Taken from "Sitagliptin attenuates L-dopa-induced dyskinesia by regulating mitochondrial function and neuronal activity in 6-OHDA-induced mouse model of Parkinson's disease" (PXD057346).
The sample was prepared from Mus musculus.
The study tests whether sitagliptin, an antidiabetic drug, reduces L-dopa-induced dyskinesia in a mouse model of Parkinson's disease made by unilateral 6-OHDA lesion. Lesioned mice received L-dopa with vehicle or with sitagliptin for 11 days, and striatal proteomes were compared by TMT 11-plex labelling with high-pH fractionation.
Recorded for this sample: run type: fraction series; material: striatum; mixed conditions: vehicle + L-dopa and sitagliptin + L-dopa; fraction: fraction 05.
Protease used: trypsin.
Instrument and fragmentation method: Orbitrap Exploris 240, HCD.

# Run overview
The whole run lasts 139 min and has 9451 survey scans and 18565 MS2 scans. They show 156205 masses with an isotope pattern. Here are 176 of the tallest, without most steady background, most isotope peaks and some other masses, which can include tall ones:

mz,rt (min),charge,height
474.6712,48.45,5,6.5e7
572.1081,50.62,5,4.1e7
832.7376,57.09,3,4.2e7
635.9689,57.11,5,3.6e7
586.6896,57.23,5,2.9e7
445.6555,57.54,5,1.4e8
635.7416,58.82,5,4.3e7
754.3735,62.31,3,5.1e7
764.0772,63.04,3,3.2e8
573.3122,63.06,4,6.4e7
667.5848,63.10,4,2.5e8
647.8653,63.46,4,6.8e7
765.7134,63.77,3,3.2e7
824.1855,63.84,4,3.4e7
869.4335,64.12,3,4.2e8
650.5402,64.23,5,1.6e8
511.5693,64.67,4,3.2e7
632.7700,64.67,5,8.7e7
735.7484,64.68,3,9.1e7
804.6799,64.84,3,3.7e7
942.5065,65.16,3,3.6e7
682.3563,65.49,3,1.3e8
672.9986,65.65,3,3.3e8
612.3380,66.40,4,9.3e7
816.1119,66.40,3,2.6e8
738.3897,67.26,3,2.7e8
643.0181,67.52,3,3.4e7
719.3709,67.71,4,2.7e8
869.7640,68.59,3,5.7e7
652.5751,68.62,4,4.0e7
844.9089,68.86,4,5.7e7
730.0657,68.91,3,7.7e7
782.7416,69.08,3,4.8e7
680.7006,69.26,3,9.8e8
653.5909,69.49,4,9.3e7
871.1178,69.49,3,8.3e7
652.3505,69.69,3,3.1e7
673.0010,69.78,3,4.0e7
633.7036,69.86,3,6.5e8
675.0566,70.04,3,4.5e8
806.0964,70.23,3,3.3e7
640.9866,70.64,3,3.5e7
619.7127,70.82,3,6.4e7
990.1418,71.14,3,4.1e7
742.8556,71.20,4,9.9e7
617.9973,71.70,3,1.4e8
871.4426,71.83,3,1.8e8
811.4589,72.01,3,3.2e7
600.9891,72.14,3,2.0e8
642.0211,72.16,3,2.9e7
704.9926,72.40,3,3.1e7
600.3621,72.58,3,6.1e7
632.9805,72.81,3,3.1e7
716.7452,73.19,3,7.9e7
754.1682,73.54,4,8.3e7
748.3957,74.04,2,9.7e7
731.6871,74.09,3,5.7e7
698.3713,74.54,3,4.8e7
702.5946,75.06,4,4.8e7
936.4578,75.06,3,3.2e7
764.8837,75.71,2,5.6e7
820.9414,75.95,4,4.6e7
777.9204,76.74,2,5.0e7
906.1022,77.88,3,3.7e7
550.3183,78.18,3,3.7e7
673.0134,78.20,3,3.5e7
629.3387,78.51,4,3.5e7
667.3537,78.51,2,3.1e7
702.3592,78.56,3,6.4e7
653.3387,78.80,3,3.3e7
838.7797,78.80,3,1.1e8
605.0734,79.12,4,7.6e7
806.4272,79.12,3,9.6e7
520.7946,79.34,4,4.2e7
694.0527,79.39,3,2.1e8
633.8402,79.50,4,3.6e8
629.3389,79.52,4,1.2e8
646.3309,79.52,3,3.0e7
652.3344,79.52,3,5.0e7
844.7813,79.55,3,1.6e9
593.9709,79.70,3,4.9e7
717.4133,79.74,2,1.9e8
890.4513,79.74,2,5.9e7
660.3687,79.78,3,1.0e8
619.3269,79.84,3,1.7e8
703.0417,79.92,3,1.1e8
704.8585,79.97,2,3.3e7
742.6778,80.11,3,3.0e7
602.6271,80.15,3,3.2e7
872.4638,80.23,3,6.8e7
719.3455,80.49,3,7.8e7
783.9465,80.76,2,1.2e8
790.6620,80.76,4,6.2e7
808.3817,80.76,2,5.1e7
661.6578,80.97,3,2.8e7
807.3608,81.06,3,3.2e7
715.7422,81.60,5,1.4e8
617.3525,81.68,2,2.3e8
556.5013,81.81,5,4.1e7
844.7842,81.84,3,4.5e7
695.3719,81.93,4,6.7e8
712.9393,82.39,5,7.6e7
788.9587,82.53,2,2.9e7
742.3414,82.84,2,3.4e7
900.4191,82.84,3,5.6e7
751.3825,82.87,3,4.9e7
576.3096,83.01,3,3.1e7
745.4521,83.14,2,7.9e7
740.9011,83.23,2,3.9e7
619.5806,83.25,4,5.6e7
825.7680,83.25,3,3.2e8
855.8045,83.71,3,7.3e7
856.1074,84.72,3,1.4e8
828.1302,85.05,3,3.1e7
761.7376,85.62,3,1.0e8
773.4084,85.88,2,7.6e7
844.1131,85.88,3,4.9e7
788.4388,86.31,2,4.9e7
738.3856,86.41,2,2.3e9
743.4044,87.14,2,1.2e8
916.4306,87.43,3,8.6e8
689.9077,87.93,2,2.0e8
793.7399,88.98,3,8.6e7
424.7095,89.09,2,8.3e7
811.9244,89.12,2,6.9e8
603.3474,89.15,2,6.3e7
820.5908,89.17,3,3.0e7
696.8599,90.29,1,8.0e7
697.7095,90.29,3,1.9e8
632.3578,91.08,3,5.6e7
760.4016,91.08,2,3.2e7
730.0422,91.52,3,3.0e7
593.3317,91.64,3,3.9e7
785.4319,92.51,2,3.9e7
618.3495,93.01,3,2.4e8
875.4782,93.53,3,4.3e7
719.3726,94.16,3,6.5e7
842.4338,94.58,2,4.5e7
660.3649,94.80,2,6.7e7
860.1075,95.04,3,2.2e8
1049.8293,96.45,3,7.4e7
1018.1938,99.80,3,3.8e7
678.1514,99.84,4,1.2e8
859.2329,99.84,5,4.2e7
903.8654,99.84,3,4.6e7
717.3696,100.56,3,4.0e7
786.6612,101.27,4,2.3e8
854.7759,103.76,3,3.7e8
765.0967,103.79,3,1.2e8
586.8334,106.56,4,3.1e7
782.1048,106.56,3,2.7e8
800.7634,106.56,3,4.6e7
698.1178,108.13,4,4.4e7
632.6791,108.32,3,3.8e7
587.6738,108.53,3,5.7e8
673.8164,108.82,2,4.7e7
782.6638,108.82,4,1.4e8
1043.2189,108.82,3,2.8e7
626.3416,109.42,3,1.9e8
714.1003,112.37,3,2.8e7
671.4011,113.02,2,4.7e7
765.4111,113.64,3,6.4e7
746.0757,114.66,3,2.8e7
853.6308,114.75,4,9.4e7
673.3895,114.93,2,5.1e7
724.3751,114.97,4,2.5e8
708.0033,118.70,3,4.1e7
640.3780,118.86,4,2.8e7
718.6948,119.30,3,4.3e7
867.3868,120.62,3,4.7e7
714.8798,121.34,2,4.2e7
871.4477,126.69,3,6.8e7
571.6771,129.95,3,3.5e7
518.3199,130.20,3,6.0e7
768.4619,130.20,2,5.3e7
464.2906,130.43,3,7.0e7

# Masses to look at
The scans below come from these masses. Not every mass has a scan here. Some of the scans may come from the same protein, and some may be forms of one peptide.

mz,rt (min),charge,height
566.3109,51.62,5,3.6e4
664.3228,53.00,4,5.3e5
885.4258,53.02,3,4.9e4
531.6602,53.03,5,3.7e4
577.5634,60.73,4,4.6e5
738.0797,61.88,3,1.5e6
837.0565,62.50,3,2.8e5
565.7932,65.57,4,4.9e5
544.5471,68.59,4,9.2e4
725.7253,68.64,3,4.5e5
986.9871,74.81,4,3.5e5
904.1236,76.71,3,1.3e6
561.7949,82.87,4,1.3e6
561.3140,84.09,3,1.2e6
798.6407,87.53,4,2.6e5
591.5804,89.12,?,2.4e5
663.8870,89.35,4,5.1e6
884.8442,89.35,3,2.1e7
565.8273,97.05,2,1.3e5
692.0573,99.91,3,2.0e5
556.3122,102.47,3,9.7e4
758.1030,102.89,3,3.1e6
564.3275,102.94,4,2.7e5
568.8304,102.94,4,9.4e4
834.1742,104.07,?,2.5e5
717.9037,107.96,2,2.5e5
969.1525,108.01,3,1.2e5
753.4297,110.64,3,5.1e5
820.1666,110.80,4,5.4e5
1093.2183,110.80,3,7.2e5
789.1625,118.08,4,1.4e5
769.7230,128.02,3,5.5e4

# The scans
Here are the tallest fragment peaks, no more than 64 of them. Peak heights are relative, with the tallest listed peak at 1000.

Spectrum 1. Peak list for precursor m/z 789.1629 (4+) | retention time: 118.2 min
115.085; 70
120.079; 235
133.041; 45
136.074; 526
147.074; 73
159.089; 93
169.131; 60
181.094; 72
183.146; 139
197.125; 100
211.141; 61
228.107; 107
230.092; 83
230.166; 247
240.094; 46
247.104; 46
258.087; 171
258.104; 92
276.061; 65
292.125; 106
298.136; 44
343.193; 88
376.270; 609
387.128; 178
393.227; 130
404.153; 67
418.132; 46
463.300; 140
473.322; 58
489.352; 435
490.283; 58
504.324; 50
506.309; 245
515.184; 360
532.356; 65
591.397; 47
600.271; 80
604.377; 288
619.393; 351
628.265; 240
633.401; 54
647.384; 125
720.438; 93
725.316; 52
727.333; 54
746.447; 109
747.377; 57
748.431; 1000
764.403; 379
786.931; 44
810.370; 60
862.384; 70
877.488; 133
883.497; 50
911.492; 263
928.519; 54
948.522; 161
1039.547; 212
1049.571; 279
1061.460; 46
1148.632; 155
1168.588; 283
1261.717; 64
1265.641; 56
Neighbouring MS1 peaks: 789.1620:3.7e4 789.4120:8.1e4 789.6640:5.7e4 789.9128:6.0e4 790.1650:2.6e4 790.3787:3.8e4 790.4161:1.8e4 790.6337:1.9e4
Putative peptide: (tmt)-YLLQ(deam)YQEPIPC(cam)EQLVTALC(cam)DIK(tmt)
How sure: firm
Ions assigned: 748.431: b4 | 376.270: y1 | 136.074: imm Y | 489.352: y2 | 764.403: y4 | 515.184: int PC(cam)EQ | 619.393: b3 | 604.377: y3 | 1168.588: b7 | 1049.571: y7 | 911.492: b5 | 230.166: whole tag | 506.309: b2 | 628.265: int PC(cam)EQL | 1039.547: b6 | 387.128: int PC(cam)E | 258.087: int PC(cam) | 948.522: y6 | 1148.632: y8 | 183.146: int PI-CO | 877.488: y5 | 393.227: b1 | 292.125: int YQ | 720.438: a4 | 258.104: int QE | 230.092: int PC(cam)-CO | 276.061: int C(cam)D | 1261.717: y9 | 211.141: int PI | 747.377: y4-NH3 | 1265.641: b8 | 727.333: int PC(cam)EQLV | 725.316: int PIPC(cam)EQ | 883.497: a5 | 591.397: a3 | 418.132: int C(cam)EQ | 240.094: int QE-H2O | 133.041: imm C(cam)

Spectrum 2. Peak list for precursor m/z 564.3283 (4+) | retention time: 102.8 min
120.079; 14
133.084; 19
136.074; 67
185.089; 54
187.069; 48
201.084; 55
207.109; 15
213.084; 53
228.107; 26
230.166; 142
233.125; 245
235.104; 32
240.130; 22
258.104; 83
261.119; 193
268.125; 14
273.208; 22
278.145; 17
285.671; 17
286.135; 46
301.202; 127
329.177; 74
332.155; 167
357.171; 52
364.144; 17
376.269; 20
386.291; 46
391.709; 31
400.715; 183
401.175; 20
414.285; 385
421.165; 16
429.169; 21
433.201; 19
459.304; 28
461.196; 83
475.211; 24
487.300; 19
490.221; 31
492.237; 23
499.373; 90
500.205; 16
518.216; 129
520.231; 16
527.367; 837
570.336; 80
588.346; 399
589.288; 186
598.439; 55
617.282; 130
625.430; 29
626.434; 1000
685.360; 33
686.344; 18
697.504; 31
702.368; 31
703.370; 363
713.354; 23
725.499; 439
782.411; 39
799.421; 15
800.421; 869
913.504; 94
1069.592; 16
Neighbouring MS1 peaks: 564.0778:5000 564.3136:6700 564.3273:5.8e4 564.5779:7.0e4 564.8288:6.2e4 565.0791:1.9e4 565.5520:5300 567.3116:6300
Putative peptide: (tmt)-ALIVVPYAEGVIPDET(-h2o)K(tmt)
How sure: fair
Runners-up: (tmt)-ALIVVPYAEGVIPDE(-h2o)TK(tmt) (speculative)
Ions assigned for the leading candidate: 626.434: b4 | 800.421: y5 | 527.367: b3 | 725.499: b5 | 588.346: y3 | 414.285: b2 | 703.370: y4 | 233.125: int PY-CO | 261.119: int PY | 400.715: y5++ | 332.155: int PYA | 230.166: whole tag | 617.282: int PYAEGV | 518.216: int PYAEG | 301.202: b1 | 913.504: y6 | 499.373: a3 | 461.196: int PYAE | 258.104: int AEG | 570.336: y3-H2O | 136.074: imm Y | 598.439: a4 | 201.084: int AE | 185.089: int PD-CO | 213.084: int PD | 357.171: int AEGV | 187.069: int EG | 386.291: a2 | 286.135: int EGV | 782.411: y5-H2O | 685.360: y4-H2O | 235.104: int YA | 391.709: y5-H2O++ | 697.504: a5 | 459.304: y2 | 273.208: a1 | 376.269: y1 | 686.344: y4-NH3 | 364.144: int YAE | 285.671: y3-H2O++ | 1069.592: y8 | 421.165: int YAEG | 207.109: int YA-CO | 268.125: int EGV-H2O

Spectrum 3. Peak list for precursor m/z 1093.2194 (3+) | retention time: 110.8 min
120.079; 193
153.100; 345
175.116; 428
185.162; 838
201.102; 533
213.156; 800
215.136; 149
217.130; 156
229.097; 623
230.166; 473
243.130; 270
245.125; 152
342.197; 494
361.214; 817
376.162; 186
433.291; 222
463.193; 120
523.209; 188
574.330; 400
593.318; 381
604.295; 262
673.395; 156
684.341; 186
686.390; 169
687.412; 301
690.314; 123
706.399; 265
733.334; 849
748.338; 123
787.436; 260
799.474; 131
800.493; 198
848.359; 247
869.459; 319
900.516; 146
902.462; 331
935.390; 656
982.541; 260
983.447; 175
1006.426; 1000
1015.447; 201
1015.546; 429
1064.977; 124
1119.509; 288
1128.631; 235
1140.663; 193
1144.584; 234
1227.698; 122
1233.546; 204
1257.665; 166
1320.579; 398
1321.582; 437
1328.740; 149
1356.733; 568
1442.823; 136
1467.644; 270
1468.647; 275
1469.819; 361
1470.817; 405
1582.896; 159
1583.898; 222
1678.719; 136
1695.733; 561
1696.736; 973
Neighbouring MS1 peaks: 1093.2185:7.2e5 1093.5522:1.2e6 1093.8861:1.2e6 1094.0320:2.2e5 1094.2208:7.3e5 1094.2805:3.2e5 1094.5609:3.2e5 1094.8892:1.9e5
Putative peptide: VLELDNVK(tmt)SEIIPMFSNLASDEQDSVR
How sure: firm
Ions assigned: 1006.426: y9 | 1696.736: y15 iso1 | 733.334: y6 | 185.162: a2 | 361.214: y3 | 213.156: b2 | 935.390: y8 | 229.097: int PM | 1356.733: b10 | 1695.733: y15 | 201.102: int PM-CO | 342.197: b3 | 230.166: whole tag | 1321.582: y12 iso1 | 175.116: y1 | 1470.817: b11 iso1 | 574.330: int K(tmt)SE | 1320.579: y12 | 1469.819: b11 | 687.412: int K(tmt)SEI | 1119.509: y10 | 1468.647: y13 iso1 | 1467.644: y13 | 243.130: int LE | 604.295: y5 | 848.359: y7 | 1583.898: b12 iso1 | 1233.546: y11 | 1140.663: b8 | 120.079: imm F | 684.341: b6 | 376.162: int PMF | 686.390: int DNVK(tmt) | 1582.896: b12 | 673.395: int VK(tmt)SE | 215.136: int LE-CO | 1328.740: a10 | 1678.719: y15-NH3 | 690.314: int PMFSNL | 1227.698: b9 | 463.193: int PMFS

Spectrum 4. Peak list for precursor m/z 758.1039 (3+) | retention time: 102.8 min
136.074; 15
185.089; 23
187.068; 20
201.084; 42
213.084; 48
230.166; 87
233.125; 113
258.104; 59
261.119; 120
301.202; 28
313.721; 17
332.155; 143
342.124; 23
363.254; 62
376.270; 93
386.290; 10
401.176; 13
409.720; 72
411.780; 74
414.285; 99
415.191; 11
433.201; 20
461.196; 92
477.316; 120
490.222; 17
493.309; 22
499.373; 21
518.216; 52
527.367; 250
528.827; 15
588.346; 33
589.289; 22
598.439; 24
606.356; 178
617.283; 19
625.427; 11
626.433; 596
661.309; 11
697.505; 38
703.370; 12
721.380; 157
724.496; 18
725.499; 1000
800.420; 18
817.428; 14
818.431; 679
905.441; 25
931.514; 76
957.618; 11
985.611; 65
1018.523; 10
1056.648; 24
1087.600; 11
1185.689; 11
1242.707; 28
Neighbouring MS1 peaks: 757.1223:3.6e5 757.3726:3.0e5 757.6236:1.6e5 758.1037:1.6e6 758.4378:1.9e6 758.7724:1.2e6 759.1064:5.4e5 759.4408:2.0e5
Putative peptide: (tmt)-ALIVVPYAEGVIPDETK(tmt)
How sure: firm
Ions assigned: 725.499: b5 | 818.431: y5 | 626.433: b4 | 527.367: b3 | 606.356: y3 | 721.380: y4 | 332.155: int PYA | 261.119: int PY | 477.316: y2 | 233.125: int PY-CO | 414.285: b2 | 376.270: y1 | 461.196: int PYAE | 230.166: whole tag | 931.514: y6 | 409.720: y5++ | 985.611: b7 | 258.104: int AEG | 518.216: int PYAEG | 213.084: int PD | 201.084: int AE | 697.505: a5 | 588.346: y3-H2O | 301.202: b1 | 1242.707: b10 | 1056.648: b8 | 598.439: a4 | 342.124: int PDE | 185.089: int PD-CO | 499.373: a3 | 187.068: int EG | 617.283: int PYAEGV | 800.420: y5-H2O | 136.074: imm Y | 703.370: y4-H2O | 1087.600: y8 | 1185.689: b9 | 957.618: a7 | 386.290: a2

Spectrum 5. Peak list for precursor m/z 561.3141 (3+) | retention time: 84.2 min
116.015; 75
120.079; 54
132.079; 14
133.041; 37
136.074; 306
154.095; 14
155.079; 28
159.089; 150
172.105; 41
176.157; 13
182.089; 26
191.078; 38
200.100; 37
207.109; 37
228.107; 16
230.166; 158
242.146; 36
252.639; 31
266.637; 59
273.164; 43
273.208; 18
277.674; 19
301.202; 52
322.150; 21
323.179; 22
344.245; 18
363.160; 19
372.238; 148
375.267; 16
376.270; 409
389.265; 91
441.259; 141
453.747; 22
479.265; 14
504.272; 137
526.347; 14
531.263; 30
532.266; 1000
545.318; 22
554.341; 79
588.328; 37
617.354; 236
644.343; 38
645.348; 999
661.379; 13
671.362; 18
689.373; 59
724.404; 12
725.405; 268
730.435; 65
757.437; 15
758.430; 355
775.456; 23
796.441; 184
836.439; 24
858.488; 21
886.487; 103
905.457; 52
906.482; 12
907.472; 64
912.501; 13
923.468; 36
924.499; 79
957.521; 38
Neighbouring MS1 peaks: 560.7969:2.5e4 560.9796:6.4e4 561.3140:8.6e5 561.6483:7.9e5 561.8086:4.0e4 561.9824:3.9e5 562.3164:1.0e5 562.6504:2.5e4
Putative peptide: (tmt)-AAC(cam)LIQAYWK(tmt)
How sure: firm
Ions assigned: 532.266: b3 | 645.348: b4 | 376.270: y1 | 758.430: b5 | 136.074: imm Y | 725.405: y3 | 617.354: a4 | 796.441: y4 | 230.166: whole tag | 159.089: imm W | 372.238: b2 | 504.272: a3 | 886.487: b6 | 924.499: y5 | 730.435: a5 | 907.472: y5-NH3 | 301.202: b1 | 273.164: y2-NH3++ | 172.105: int QA-CO | 957.521: b7 | 133.041: imm C(cam) | 200.100: int QA | 242.146: int IQ | 545.318: y2-NH3 | 858.488: a6 | 363.160: int QAY | 344.245: a2 | 273.208: a1

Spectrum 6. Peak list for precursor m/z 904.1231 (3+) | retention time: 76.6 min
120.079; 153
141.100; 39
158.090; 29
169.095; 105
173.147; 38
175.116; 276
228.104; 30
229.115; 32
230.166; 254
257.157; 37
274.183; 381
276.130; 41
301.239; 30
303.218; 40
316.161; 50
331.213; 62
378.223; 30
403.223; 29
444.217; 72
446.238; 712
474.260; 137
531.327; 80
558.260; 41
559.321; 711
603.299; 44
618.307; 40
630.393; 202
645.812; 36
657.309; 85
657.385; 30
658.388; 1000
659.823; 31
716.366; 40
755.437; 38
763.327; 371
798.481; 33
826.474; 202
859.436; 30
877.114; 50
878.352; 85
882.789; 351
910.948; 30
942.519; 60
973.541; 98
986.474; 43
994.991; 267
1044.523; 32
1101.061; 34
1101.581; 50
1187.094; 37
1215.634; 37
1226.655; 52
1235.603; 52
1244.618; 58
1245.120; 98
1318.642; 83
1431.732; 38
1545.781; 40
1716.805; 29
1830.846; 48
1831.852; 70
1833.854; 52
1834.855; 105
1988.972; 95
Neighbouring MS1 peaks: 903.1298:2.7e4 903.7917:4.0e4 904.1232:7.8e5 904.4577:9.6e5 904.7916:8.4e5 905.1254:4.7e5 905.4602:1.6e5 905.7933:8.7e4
Putative peptide: (tmt)-TDLVPAFQNLM(ox)K(tmt)DC(cam)EAEVR
How sure: firm
Ions assigned: 658.388: b4 | 446.238: b2 | 559.321: b3 | 274.183: y2 | 763.327: y6 | 882.789: precursor-CH4SO+++ | 175.116: y1 | 230.166: whole tag | 630.393: a4 | 826.474: b6 | 120.079: imm F | 474.260: y4 | 169.095: int PA | 973.541: b7 | 1988.972: y15-CH4SO | 878.352: y7 | 1318.642: y9-CH4SO | 531.327: a3 | 444.217: int PAFQ | 331.213: b1 | 1235.603: y8 | 316.161: int PAF | 603.299: y5 | 276.130: int FQ | 558.260: int PAFQN | 303.218: a1 | 618.307: y8++ | 141.100: int PA-CO | 1431.732: y10-CH4SO | 755.437: b5 | 1215.634: b9 | 257.157: y2-NH3 | 798.481: a6 | 229.115: int DL | 158.090: y1-NH3 | 403.223: y3

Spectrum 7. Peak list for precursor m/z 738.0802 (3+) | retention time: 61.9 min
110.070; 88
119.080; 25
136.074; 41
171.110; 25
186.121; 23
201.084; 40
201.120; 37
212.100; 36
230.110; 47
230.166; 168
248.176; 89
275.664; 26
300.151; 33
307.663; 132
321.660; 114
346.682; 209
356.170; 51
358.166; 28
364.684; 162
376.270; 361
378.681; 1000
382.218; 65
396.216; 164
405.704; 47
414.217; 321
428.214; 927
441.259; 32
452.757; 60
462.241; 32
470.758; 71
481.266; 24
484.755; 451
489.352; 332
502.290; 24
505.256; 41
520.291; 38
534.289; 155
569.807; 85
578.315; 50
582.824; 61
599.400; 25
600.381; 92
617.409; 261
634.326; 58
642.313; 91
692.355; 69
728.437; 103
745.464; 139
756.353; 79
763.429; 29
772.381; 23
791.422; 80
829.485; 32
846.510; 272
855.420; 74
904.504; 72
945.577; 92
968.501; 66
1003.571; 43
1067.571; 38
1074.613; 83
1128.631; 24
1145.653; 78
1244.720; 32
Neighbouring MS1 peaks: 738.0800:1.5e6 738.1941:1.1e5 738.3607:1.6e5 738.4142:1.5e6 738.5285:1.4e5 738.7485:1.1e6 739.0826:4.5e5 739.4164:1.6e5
Putative peptide: (tmt)-M(ox)QHNVLVAEVTQQLK(tmt)
How sure: firm
Ions assigned: 378.681: b4++ | 428.214: b5++ | 484.755: b6++ | 376.270: y1 | 489.352: y2 | 846.510: y5 | 617.409: y3 | 230.166: whole tag | 534.289: b7++ | 745.464: y4 | 321.660: b3++ | 728.437: y4-NH3 | 600.381: y3-NH3 | 945.577: y6 | 642.313: b3 | 110.070: imm H | 569.807: b8++ | 1074.613: y7 | 791.422: b5-CH4SO | 756.353: b4 | 1145.653: y8 | 855.420: b5 | 904.504: b6-CH4SO | 692.355: b4-CH4SO | 968.501: b6 | 634.326: b9++ | 578.315: b3-CH4SO | 230.110: int TQ | 1003.571: b7-CH4SO | 505.256: b2 | 201.084: int AE | 1067.571: b7 | 201.120: int VT | 212.100: int TQ-H2O | 300.151: int VAE | 829.485: y5-NH3 | 441.259: b2-CH4SO | 1244.720: y9 | 358.166: int TQQ | 171.110: int VA | 599.400: y3-H2O | 1128.631: y8-NH3

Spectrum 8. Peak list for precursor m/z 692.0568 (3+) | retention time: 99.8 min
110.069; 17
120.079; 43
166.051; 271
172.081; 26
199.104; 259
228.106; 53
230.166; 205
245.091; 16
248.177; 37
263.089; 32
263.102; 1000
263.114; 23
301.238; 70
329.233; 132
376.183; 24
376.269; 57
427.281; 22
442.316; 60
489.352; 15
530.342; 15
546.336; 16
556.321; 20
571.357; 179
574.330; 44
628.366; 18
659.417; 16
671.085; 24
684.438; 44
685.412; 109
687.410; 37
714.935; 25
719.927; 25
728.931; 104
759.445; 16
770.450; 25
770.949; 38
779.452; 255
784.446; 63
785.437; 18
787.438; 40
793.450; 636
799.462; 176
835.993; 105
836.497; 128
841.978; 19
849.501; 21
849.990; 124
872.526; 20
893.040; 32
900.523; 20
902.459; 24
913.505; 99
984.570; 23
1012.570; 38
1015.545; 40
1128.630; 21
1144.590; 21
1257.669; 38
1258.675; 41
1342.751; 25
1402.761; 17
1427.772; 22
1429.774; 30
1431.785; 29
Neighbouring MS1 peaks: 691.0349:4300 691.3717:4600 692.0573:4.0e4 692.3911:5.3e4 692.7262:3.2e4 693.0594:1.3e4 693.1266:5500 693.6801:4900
Putative peptide: (tmt)-VLELDNVK(tmt)SEIIPM(ox)
How sure: firm
Ions assigned: 263.102: y2 | 793.450: b10++ | 166.051: y1 | 199.104: y2-CH4SO | 230.166: whole tag | 571.357: b3 | 799.462: b5 | 329.233: b1 | 849.990: b11++ | 685.412: b8++ | 728.931: b9++ | 913.505: b6 | 301.238: a1 | 784.446: b10-H2O++ | 442.316: b2 | 574.330: int K(tmt)SE | 684.438: b4 | 1258.675: y9-NH3 | 1012.570: b7 | 687.410: int K(tmt)SEI | 719.927: b9-H2O++ | 376.183: y3 | 984.570: a7 | 556.321: int K(tmt)SE-H2O | 245.091: y2-H2O

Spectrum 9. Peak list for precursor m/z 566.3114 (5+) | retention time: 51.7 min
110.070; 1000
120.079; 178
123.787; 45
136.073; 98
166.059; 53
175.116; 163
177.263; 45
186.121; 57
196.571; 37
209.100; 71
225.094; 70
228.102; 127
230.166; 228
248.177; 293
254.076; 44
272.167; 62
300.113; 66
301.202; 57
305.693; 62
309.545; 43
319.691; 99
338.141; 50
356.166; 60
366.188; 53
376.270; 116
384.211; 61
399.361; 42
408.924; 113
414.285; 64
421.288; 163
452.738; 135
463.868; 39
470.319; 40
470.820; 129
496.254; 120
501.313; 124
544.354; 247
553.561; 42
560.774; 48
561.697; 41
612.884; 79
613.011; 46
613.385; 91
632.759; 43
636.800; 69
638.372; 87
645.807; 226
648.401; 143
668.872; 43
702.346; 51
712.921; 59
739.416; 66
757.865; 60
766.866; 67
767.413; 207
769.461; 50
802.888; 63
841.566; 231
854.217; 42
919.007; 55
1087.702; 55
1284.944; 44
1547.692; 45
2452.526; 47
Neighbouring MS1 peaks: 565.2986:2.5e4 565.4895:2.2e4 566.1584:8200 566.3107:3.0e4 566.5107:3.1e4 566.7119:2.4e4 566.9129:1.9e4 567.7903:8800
Putative peptide: (tmt)-AISHEHSPSDLEAHFVPLVK(tmt)R
How sure: firm
Ions assigned: 110.070: imm H | 544.354: y7++ | 841.566: y5 | 230.166: whole tag | 645.807: b10++ | 767.413: b5 | 120.079: imm F | 421.288: y5++ | 175.116: y1 | 648.401: y9++ | 452.738: b6++ | 470.820: y6++ | 501.313: b3 | 496.254: b7++ | 408.924: y8+++ | 319.691: b4++ | 613.385: y8++ iso1 | 638.372: b4 | 612.884: y8++ | 209.100: int AH | 225.094: int SH | 636.800: b10-H2O++ | 766.866: b12++ | 300.113: int PSD | 739.416: a5 | 414.285: b2 | 384.211: b5++ | 757.865: b12-H2O++ | 356.166: int AHF | 712.921: y10++ | 301.202: b1 | 1087.702: y7 | 919.007: y14++ | 702.346: b11++ | 769.461: y11++ | 338.141: int EAH | 613.011: y14+++

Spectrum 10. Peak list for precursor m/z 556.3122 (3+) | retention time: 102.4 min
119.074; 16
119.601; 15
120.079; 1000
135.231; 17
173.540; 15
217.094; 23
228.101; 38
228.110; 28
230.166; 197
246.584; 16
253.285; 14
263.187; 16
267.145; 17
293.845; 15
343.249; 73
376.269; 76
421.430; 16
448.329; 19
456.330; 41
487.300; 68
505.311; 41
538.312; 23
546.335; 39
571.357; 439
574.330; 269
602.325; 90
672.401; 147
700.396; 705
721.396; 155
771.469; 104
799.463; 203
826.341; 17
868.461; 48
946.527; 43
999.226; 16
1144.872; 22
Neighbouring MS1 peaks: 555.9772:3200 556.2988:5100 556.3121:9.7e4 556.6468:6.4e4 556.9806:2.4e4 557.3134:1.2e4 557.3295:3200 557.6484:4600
Putative peptide: (tmt)-LLDEVFFS(-h2o)EK(tmt)
How sure: good
Ions assigned: 120.079: imm F | 700.396: b4 | 571.357: b3 | 574.330: y3 | 799.463: b5 | 230.166: whole tag | 721.396: y4 | 672.401: a4 | 771.469: a5 | 376.269: y1 | 343.249: b1 | 487.300: y2-H2O | 868.461: y5 | 946.527: b6 | 456.330: b2 | 505.311: y2 | 217.094: int FS(-h2o)

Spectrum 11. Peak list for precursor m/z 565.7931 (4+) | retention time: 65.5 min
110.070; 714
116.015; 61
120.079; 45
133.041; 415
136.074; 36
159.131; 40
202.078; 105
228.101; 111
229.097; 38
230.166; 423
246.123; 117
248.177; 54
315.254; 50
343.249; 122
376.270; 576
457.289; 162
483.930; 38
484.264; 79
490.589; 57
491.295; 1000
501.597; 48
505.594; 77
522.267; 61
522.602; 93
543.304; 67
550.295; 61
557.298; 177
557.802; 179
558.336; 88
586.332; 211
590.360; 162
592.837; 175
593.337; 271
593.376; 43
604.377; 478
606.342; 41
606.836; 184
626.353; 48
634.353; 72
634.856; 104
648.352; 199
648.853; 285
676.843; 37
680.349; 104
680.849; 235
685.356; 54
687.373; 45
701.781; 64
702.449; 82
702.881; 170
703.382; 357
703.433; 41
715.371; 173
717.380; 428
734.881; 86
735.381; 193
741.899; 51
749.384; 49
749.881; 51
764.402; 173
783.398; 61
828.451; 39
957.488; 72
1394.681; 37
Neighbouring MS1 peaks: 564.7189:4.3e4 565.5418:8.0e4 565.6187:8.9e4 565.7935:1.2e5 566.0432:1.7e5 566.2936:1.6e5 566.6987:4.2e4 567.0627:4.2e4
Putative peptide: (tmt)-INEEIERVM(ox)HC(cam)LDK(tmt)
How sure: firm
Ions assigned: 491.295: y2 | 110.070: imm H | 376.270: y1 | 604.377: y3 | 230.166: whole tag | 133.041: imm C(cam) | 586.332: b3 | 606.836: b8++ | 557.802: b7++ iso1 | 557.298: b7++ | 764.402: y4 | 715.371: b4 | 457.289: b2 | 343.249: b1 | 680.349: b9++ | 558.336: a3 | 957.488: b6 | 315.254: a1 | 687.373: a4 | 828.451: b5

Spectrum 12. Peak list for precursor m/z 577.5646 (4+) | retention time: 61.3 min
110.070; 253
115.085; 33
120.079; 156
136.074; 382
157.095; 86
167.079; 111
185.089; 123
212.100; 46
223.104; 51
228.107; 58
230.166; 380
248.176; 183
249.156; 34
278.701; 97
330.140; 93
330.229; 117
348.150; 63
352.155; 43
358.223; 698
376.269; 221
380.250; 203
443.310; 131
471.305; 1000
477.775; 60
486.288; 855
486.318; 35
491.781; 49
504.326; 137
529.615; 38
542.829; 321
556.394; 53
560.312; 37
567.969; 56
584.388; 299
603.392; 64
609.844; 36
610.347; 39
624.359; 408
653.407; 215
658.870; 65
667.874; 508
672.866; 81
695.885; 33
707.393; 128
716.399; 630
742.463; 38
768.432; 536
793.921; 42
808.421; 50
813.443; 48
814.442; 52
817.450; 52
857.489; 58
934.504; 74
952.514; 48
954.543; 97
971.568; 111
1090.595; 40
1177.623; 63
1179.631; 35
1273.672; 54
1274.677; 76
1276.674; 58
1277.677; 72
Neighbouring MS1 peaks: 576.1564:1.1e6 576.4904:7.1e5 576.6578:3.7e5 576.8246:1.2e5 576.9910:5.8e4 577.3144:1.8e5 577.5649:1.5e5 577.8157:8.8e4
Putative peptide: unidentified

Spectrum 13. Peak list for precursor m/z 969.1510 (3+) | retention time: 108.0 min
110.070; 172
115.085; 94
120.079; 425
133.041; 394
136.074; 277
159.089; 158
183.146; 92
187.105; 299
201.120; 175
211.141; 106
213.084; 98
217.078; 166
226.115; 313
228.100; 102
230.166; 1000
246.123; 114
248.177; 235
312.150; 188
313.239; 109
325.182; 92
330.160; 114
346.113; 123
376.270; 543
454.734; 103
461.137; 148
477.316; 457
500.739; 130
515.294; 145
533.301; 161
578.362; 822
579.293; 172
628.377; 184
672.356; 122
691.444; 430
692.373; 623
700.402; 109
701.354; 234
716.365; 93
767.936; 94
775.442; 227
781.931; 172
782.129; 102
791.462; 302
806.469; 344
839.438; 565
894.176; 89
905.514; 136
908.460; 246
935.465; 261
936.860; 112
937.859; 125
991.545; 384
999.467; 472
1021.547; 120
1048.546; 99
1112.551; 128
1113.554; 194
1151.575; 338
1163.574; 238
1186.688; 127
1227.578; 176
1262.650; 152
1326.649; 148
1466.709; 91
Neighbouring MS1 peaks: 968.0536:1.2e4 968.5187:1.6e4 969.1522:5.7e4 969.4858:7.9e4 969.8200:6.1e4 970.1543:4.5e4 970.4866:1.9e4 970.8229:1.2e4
Putative peptide: (tmt)-M(ox)TTLFC(cam)IN(deam)VLSEVC(cam)GQDITTK(tmt)
How sure: good
Ions assigned: 230.166: whole tag | 578.362: y3 | 692.373: b4 | 839.438: b5 | 376.270: y1 | 999.467: b6 | 477.316: y2 | 691.444: y4 | 120.079: imm F | 133.041: imm C(cam) | 991.545: y7 | 806.469: y5 | 1151.575: y8 | 935.465: b6-CH4SO | 1163.574: b8-CH4SO | 775.442: b5-CH4SO | 312.150: int LSE-H2O | 628.377: b4-CH4SO | 1227.578: b8 | 201.120: int LS | 579.293: b3 | 217.078: int SE | 1262.650: b9-CH4SO | 461.137: int C(cam)GQD | 1326.649: b9 | 515.294: b3-CH4SO | 1112.551: b7 | 346.113: int C(cam)GQ | 330.160: int LSE | 1466.709: y11

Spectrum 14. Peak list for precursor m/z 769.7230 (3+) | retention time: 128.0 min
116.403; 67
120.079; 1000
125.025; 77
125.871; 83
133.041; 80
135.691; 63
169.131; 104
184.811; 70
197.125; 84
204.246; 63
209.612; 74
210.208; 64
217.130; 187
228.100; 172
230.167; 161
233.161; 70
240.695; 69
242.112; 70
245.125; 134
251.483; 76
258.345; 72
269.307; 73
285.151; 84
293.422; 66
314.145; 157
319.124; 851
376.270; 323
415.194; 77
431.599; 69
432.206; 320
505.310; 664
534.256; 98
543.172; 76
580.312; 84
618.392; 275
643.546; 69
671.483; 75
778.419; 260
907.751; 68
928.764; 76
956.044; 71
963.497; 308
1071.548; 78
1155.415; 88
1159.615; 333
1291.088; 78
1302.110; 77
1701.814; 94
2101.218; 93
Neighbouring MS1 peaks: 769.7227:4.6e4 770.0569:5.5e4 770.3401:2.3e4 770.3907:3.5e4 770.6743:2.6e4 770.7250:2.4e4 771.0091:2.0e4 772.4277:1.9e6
Putative peptide: (ac)-EFLLGNPFSTPVGQC(cam)LEK(tmt)
How sure: good
Ions assigned: 120.079: imm F | 319.124: b2 | 505.310: y2 | 1159.615: y8 | 376.270: y1 | 432.206: b3 | 963.497: y6 | 618.392: y3 | 778.419: y4 | 217.130: int PF-CO | 230.167: whole tag | 245.125: int PF | 169.131: int PV-CO | 285.151: int LGN | 580.312: y8++ | 197.125: int PV | 133.041: imm C(cam)

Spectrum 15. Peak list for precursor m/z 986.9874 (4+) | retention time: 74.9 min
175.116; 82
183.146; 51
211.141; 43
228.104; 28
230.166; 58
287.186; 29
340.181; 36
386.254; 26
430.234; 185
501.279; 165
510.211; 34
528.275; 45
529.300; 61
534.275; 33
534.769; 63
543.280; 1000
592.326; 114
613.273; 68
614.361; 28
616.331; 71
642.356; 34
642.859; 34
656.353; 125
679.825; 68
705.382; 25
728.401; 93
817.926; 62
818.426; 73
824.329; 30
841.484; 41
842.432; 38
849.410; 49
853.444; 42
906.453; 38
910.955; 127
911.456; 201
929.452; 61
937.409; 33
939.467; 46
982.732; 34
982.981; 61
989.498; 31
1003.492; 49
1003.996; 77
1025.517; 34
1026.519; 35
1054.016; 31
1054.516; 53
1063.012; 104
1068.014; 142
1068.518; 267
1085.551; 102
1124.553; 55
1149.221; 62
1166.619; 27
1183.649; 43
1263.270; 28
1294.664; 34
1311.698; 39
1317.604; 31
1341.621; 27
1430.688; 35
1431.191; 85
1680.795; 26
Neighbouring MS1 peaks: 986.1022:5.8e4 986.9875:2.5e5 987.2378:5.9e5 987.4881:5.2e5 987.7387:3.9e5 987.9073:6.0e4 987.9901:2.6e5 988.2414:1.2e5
Putative peptide: (tmt)-GVDLNLARDQPPEADGQELPLEASDPESRSPLSGR
How sure: firm
Ions assigned: 543.280: y10++ | 1068.518: y10-NH3 | 911.456: b15++ iso1 | 430.234: y8++ | 501.279: b3 | 1068.014: b18++ | 910.955: b15++ | 656.353: b10++ | 592.326: b9++ | 1063.012: y20++ | 1085.551: y10 | 728.401: b5 | 1431.191: b25++ iso1 | 175.116: y1 | 1003.996: b17++ iso1 | 818.426: b13++ iso1 | 616.331: y6 | 679.825: y13++ | 613.273: int PLEASD | 534.769: y10-NH3++ | 817.926: b13++ | 529.300: y5 | 982.981: precursor-NH3++++ iso1 | 230.166: whole tag | 1124.553: b19++ | 1054.516: y20-H2O++ iso1 | 183.146: int LP-CO | 849.410: y16++ | 1003.492: b17++ | 939.467: b16++ | 211.141: int LP | 1183.649: b9 | 853.444: b14++ | 841.484: b6 | 1311.698: b10 | 842.432: y8-NH3 | 340.181: int ELP | 1430.688: b25++ | 510.211: int PPEAD | 982.732: precursor-NH3++++ | 1294.664: b10-NH3 | 534.275: y10-H2O++ | 1054.016: y20-H2O++ | 1317.604: y25++ | 287.186: b1 | 614.361: b4 | 1341.621: y13-NH3 | 1166.619: b9-NH3 | 1680.795: y16-NH3 | 386.254: b2

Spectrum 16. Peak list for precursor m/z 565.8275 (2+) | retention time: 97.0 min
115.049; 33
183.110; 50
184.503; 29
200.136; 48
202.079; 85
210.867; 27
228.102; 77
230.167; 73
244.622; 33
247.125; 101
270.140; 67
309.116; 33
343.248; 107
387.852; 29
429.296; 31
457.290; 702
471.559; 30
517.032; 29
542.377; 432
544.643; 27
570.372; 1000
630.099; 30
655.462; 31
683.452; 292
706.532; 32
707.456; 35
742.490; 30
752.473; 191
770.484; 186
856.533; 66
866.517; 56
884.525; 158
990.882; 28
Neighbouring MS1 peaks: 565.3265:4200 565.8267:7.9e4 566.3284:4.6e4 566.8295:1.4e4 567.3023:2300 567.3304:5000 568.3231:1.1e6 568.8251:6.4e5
Putative peptide: (tmt)-LNIISNLD
How sure: firm
Ions assigned: 570.372: b3 | 457.290: b2 | 542.377: a3 | 683.452: b4 | 752.473: b5-H2O | 770.484: b5 | 884.525: b6 | 343.248: b1 | 247.125: y2 | 202.079: int SN | 230.167: whole tag | 856.533: a6 | 866.517: b6-H2O | 429.296: a2 | 655.462: a4 | 742.490: a5

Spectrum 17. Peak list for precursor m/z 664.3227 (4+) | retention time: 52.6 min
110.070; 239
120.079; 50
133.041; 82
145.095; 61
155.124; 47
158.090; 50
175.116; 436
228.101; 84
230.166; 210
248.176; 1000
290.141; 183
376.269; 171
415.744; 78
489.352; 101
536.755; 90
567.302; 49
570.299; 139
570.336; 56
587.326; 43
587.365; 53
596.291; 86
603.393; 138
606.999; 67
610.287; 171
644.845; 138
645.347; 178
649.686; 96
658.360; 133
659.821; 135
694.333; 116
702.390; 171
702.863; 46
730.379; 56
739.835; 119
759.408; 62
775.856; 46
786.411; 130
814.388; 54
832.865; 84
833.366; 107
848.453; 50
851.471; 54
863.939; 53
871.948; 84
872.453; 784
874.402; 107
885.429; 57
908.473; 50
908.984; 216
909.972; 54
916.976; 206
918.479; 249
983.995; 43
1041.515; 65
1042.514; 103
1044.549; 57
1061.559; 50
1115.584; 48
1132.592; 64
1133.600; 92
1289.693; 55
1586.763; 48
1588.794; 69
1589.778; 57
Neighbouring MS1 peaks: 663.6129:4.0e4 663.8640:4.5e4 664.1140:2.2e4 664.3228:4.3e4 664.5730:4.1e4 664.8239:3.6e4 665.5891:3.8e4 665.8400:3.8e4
Putative peptide: (tmt)-YRHPEC(cam)FVC(cam)ADC(cam)NLNLK(tmt)
How sure: firm
Ions assigned: 110.070: imm H | 230.166: whole tag | 610.287: b7++ | 376.269: y1 | 603.393: y3 | 659.821: b8++ | 739.835: b9++ | 833.366: b11++ iso1 | 489.352: y2 | 536.755: b6++ | 832.865: b11++ | 133.041: imm C(cam) | 885.429: precursor+++ | 120.079: imm F

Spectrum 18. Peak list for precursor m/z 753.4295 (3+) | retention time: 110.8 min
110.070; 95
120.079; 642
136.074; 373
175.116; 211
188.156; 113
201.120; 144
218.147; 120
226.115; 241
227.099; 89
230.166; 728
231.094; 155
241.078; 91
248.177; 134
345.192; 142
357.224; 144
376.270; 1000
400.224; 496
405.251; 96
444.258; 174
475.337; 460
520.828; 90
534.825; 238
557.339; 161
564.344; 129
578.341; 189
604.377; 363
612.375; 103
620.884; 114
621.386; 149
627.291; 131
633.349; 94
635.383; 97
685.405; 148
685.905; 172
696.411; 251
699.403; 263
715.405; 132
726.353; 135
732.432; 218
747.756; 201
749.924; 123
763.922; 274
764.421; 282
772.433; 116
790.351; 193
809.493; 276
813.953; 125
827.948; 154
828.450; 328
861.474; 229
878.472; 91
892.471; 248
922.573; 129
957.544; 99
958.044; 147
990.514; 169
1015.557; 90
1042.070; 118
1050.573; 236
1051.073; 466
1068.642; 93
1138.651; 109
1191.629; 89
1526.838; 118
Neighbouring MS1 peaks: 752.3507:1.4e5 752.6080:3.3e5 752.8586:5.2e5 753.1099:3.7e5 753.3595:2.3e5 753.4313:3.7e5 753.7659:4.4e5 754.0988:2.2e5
Putative peptide: (tmt)-DVIRLLESLEEQEVK(tmt)
How sure: firm
Ions assigned: 376.270: y1 | 230.166: whole tag | 475.337: y2 | 604.377: y3 | 764.421: y11-H2O++ | 809.493: b5-NH3 | 763.922: b11++ | 699.403: b10++ | 696.411: b4-NH3 | 892.471: b13++ | 534.825: b7++ | 861.474: y5 | 732.432: y4 | 747.756: precursor-NH3+++ | 578.341: b8++ | 444.258: b2 | 990.514: y6 | 557.339: b3 | 827.948: b12++ | 958.044: y14++ iso1 | 201.120: int SL | 357.224: b4++ | 345.192: b1 | 715.405: y4-NH3 | 922.573: b6-NH3 | 1526.838: b11 | 1138.651: b8-NH3 | 957.544: y14++ | 405.251: b5-NH3++ | 1068.642: b7

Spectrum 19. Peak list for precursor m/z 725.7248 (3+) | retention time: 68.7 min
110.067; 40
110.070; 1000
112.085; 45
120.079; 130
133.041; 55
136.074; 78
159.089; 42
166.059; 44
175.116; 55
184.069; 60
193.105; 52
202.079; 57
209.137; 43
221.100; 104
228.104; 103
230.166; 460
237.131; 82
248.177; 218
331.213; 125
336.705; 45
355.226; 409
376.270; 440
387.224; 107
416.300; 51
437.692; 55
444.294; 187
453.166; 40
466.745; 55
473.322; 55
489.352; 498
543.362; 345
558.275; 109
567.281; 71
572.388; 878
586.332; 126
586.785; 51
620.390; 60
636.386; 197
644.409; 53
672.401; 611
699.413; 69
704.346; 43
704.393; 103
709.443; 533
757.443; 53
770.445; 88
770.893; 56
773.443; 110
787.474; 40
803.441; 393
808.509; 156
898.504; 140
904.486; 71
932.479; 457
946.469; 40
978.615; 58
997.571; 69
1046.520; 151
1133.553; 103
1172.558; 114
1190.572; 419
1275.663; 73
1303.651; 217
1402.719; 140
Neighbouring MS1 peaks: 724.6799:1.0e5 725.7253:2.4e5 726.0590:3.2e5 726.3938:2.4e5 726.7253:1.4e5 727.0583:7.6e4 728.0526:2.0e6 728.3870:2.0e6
Putative peptide: (tmt)-TIVEMENSGLVHM(ox)LK(tmt)
How sure: firm
Ions assigned: 110.070: imm H | 572.388: y3-CH4SO | 672.401: b4 | 709.443: y4-CH4SO | 489.352: y2 | 230.166: whole tag | 932.479: b6 | 376.270: y1 | 1190.572: b9 | 355.226: y4-CH4SO++ | 803.441: b5 | 543.362: b3 | 1303.651: b10 | 636.386: y3 | 444.294: b2 | 808.509: y5-CH4SO | 1046.520: b7 | 1402.719: b11 | 331.213: b1 | 1172.558: b9-H2O | 773.443: y4 | 387.224: y4++ | 704.393: precursor-CH4SO+++ | 1133.553: b8 | 237.131: int VH | 1275.663: a10 | 904.486: a6 | 184.069: int NS-H2O | 978.615: y7-CH4SO | 202.079: int NS | 644.409: a4 | 416.300: a2 | 209.137: int VH-CO

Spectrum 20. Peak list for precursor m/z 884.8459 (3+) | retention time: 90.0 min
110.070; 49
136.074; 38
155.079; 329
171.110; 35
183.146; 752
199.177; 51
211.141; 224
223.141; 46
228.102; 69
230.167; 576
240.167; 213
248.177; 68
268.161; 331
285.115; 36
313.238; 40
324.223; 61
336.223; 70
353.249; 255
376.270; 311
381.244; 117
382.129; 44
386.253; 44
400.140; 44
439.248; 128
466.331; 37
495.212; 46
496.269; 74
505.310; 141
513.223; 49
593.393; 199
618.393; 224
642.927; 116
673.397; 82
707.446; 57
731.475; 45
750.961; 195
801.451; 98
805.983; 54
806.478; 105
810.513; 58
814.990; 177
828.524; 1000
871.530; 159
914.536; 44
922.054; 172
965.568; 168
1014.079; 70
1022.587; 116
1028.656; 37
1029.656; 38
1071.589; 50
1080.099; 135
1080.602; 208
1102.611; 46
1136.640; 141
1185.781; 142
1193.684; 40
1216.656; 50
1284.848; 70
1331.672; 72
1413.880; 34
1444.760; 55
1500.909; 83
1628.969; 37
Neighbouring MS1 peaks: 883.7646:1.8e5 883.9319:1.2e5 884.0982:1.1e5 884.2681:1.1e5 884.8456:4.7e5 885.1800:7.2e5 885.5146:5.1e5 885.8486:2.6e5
Putative peptide: IGPILDNSTLQSEVK(tmt)PILEK(tmt)
How sure: firm
Ions assigned: 828.524: y5 | 183.146: int PI-CO | 230.167: whole tag | 268.161: b3 | 155.079: int GP | 376.270: y1 | 353.249: a4 | 211.141: int PI | 618.393: y3 | 240.167: a3 | 1080.602: y15++ iso1 | 593.393: y6++ | 750.961: y9++ | 814.990: y10++ | 922.054: y12++ | 965.568: y13++ | 871.530: y11++ | 1185.781: y6 | 505.310: y2 | 1136.640: y16++ | 1080.099: y15++ | 439.248: int PILD | 381.244: b4 | 1022.587: y14++ | 642.927: y7++ | 806.478: y10-NH3++ | 1500.909: y9 | 673.397: int SEVK(tmt) | 1284.848: y7 | 1014.079: y14-NH3++ | 324.223: int PIL | 810.513: y5-H2O | 707.446: y8++ | 805.983: y10-H2O++ | 1071.589: y15-NH3++ | 731.475: y4 | 1628.969: y10 | 171.110: b2 | 1413.880: y8

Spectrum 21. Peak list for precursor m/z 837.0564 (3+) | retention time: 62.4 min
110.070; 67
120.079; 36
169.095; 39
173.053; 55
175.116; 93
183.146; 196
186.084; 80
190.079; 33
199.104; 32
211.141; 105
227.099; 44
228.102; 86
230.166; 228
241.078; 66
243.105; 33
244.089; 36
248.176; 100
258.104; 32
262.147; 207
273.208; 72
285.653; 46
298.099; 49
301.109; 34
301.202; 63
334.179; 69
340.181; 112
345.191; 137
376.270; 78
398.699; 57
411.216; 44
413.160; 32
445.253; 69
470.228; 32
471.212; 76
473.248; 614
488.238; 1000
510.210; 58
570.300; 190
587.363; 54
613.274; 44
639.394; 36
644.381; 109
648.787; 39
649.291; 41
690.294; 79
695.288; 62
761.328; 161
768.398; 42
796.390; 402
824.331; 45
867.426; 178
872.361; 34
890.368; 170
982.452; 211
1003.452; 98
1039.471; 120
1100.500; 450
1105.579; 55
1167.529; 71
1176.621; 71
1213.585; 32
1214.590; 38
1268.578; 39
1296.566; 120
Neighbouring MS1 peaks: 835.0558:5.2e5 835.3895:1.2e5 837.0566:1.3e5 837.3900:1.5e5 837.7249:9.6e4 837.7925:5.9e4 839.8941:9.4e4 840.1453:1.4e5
Putative peptide: (tmt)-DQPPEADGQELPLEASDPESR
How sure: firm
Ions assigned: 488.238: y4 | 473.248: b2 | 1100.500: y10 | 796.390: b5 | 230.166: whole tag | 982.452: b7 | 262.147: y2 | 183.146: int LP-CO | 570.300: b3 | 867.426: b6 | 890.368: y8 | 761.328: y7 | 345.191: b1 | 1039.471: b8 | 1296.566: b10 | 340.181: int ELP | 211.141: int LP | 1003.452: y9 | 175.116: y1 | 186.084: int GQ | 690.294: y6 | 471.212: y4-NH3 | 1167.529: b9 | 445.253: a2 | 510.210: int PPEAD | 173.053: int DG | 227.099: int PE | 613.274: int PLEASD | 411.216: int PLEA | 768.398: a5 | 1268.578: a10 | 1214.590: y11 iso1 | 244.089: int ADG | 872.361: y8-H2O | 301.109: int DGQ | 1213.585: y11 | 470.228: y4-H2O | 258.104: int QE | 199.104: int PE-CO | 413.160: int PEAD

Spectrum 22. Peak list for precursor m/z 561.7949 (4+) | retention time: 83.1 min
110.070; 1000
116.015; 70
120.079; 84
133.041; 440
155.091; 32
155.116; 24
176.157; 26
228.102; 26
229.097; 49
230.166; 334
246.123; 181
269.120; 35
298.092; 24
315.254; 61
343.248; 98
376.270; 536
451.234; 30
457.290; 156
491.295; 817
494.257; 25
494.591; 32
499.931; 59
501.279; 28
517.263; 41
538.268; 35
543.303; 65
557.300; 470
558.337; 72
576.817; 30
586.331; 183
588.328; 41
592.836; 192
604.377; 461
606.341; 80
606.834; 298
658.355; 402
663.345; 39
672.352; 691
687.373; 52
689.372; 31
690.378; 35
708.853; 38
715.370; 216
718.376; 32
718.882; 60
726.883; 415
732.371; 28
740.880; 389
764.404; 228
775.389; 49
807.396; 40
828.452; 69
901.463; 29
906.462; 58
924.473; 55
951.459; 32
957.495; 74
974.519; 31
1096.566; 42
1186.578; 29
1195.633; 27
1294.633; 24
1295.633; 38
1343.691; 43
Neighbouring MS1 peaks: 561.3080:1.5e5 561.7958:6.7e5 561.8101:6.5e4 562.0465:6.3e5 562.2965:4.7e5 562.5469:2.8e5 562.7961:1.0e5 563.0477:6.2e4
Compared with scan 11, this peptide measures about 15.99 Da lighter. The peaks in common include scan 11's b5, b6, b7++, b8++, y1, y2, y3 and y4. Shifted by that mass, divided by the ion's charge: that scan's b9++ to 672.352.
Putative peptide: (tmt)-INEEIERVMHC(cam)LDK(tmt)
How sure: firm
Ions assigned: 110.070: imm H | 491.295: y2 | 672.352: b9++ | 376.270: y1 | 557.300: b7++ | 604.377: y3 | 133.041: imm C(cam) | 740.880: b10++ | 230.166: whole tag | 606.834: b8++ | 764.404: y4 | 715.370: b4 | 586.331: b3 | 457.290: b2 | 343.248: b1 | 957.495: b6 | 558.337: a3 | 828.452: b5 | 315.254: a1 | 687.373: a4 | 1343.691: b9 | 1096.566: b7-NH3 | 663.345: b9-H2O++ | 708.853: y9++ | 951.459: y13++ | 494.591: b10+++ iso1 | 451.234: y5++ | 901.463: y5 | 732.371: b10-NH3++ | 1195.633: b8-NH3 | 494.257: b10+++ | 298.092: int HC(cam)

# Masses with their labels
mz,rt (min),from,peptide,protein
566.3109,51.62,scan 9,(tmt)-AISHEHSPSDLEAHFVPLVK(tmt)R,Ppp2r1a
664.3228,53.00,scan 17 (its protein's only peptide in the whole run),(tmt)-YRHPEC(cam)FVC(cam)ADC(cam)NLNLK(tmt),Pdlim3 (rests on one peptide)
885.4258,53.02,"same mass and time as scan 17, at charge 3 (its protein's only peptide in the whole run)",(tmt)-YRHPEC(cam)FVC(cam)ADC(cam)NLNLK(tmt),Pdlim3 (rests on one peptide)
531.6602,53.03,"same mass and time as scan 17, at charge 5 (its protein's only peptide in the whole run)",(tmt)-YRHPEC(cam)FVC(cam)ADC(cam)NLNLK(tmt),Pdlim3 (rests on one peptide)
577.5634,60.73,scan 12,unknown,-
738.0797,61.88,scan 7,(tmt)-M(ox)QHNVLVAEVTQQLK(tmt),Cul3
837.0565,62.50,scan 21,(tmt)-DQPPEADGQELPLEASDPESR,Camkk2
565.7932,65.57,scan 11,(tmt)-INEEIERVM(ox)HC(cam)LDK(tmt),Cul3
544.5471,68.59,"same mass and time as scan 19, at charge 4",(tmt)-TIVEMENSGLVHM(ox)LK(tmt),Cul3
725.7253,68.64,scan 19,(tmt)-TIVEMENSGLVHM(ox)LK(tmt),Cul3
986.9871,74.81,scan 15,(tmt)-GVDLNLARDQPPEADGQELPLEASDPESRSPLSGR,Camkk2
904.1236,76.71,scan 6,(tmt)-TDLVPAFQNLM(ox)K(tmt)DC(cam)EAEVR,Ppp2r1a
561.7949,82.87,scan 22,(tmt)-INEEIERVMHC(cam)LDK(tmt),Cul3
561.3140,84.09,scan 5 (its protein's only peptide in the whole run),(tmt)-AAC(cam)LIQAYWK(tmt),Iqcb1 (rests on one peptide)
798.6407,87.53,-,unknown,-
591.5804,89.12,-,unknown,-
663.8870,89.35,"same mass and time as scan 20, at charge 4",IGPILDNSTLQSEVK(tmt)PILEK(tmt),Ppp2r1a
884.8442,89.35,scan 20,IGPILDNSTLQSEVK(tmt)PILEK(tmt),Ppp2r1a
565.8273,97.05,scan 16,(tmt)-LNIISNLD,Ppp2r1a (or a close relative)
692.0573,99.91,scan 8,(tmt)-VLELDNVK(tmt)SEIIPM(ox),Ppp2r1a
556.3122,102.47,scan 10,(tmt)-LLDEVFFS(-h2o)EK(tmt),Psma4
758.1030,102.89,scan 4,(tmt)-ALIVVPYAEGVIPDETK(tmt),Srsf11
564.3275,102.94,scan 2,(tmt)-ALIVVPYAEGVIPDET(-h2o)K(tmt) (site uncertain),Srsf11
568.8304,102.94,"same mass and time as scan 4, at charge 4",(tmt)-ALIVVPYAEGVIPDETK(tmt),Srsf11
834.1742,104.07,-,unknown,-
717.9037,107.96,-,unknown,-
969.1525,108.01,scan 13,(tmt)-M(ox)TTLFC(cam)IN(deam)VLSEVC(cam)GQDITTK(tmt),Ppp2r1a
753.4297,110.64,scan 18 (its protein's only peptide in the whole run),(tmt)-DVIRLLESLEEQEVK(tmt),Ankrd46 (rests on one peptide)
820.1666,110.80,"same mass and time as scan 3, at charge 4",VLELDNVK(tmt)SEIIPMFSNLASDEQDSVR,Ppp2r1a
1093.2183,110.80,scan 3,VLELDNVK(tmt)SEIIPMFSNLASDEQDSVR,Ppp2r1a
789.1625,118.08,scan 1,(tmt)-YLLQ(deam)YQEPIPC(cam)EQLVTALC(cam)DIK(tmt),Psma4
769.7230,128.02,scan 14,(ac)-EFLLGNPFSTPVGQC(cam)LEK(tmt),Tom1l2

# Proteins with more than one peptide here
- Scans 1 and 10: 2 peptides of Proteasome subunit alpha type-4 (Psma4, Q9R1P0). These scans cover residues 55-64 and 97-118 of its 261 residues.
- Scans 3, 6, 8, 9, 13, 16 and 20: 7 peptides of Serine/threonine-protein phosphatase 2A 65 kDa regulatory subunit A alpha isoform (Ppp2r1a, Q76MZ3). These scans cover residues 114-134, 195-221, 281-299, 382-389, 499-519 and 547-566 of its 589 residues. 1 of the peptides could also come from a close relative.
- Scans 7, 11, 19 and 22: 3 peptides of Cullin-3 (Cul3, Q9JLV5). These scans cover residues 241-254, 275-289 and 717-731 of its 768 residues.
- Scans 15 and 21: 2 peptides of Calcium/calmodulin-dependent protein kinase kinase 2 (Camkk2, Q8C078). These scans cover residues 62-96 of its 588 residues.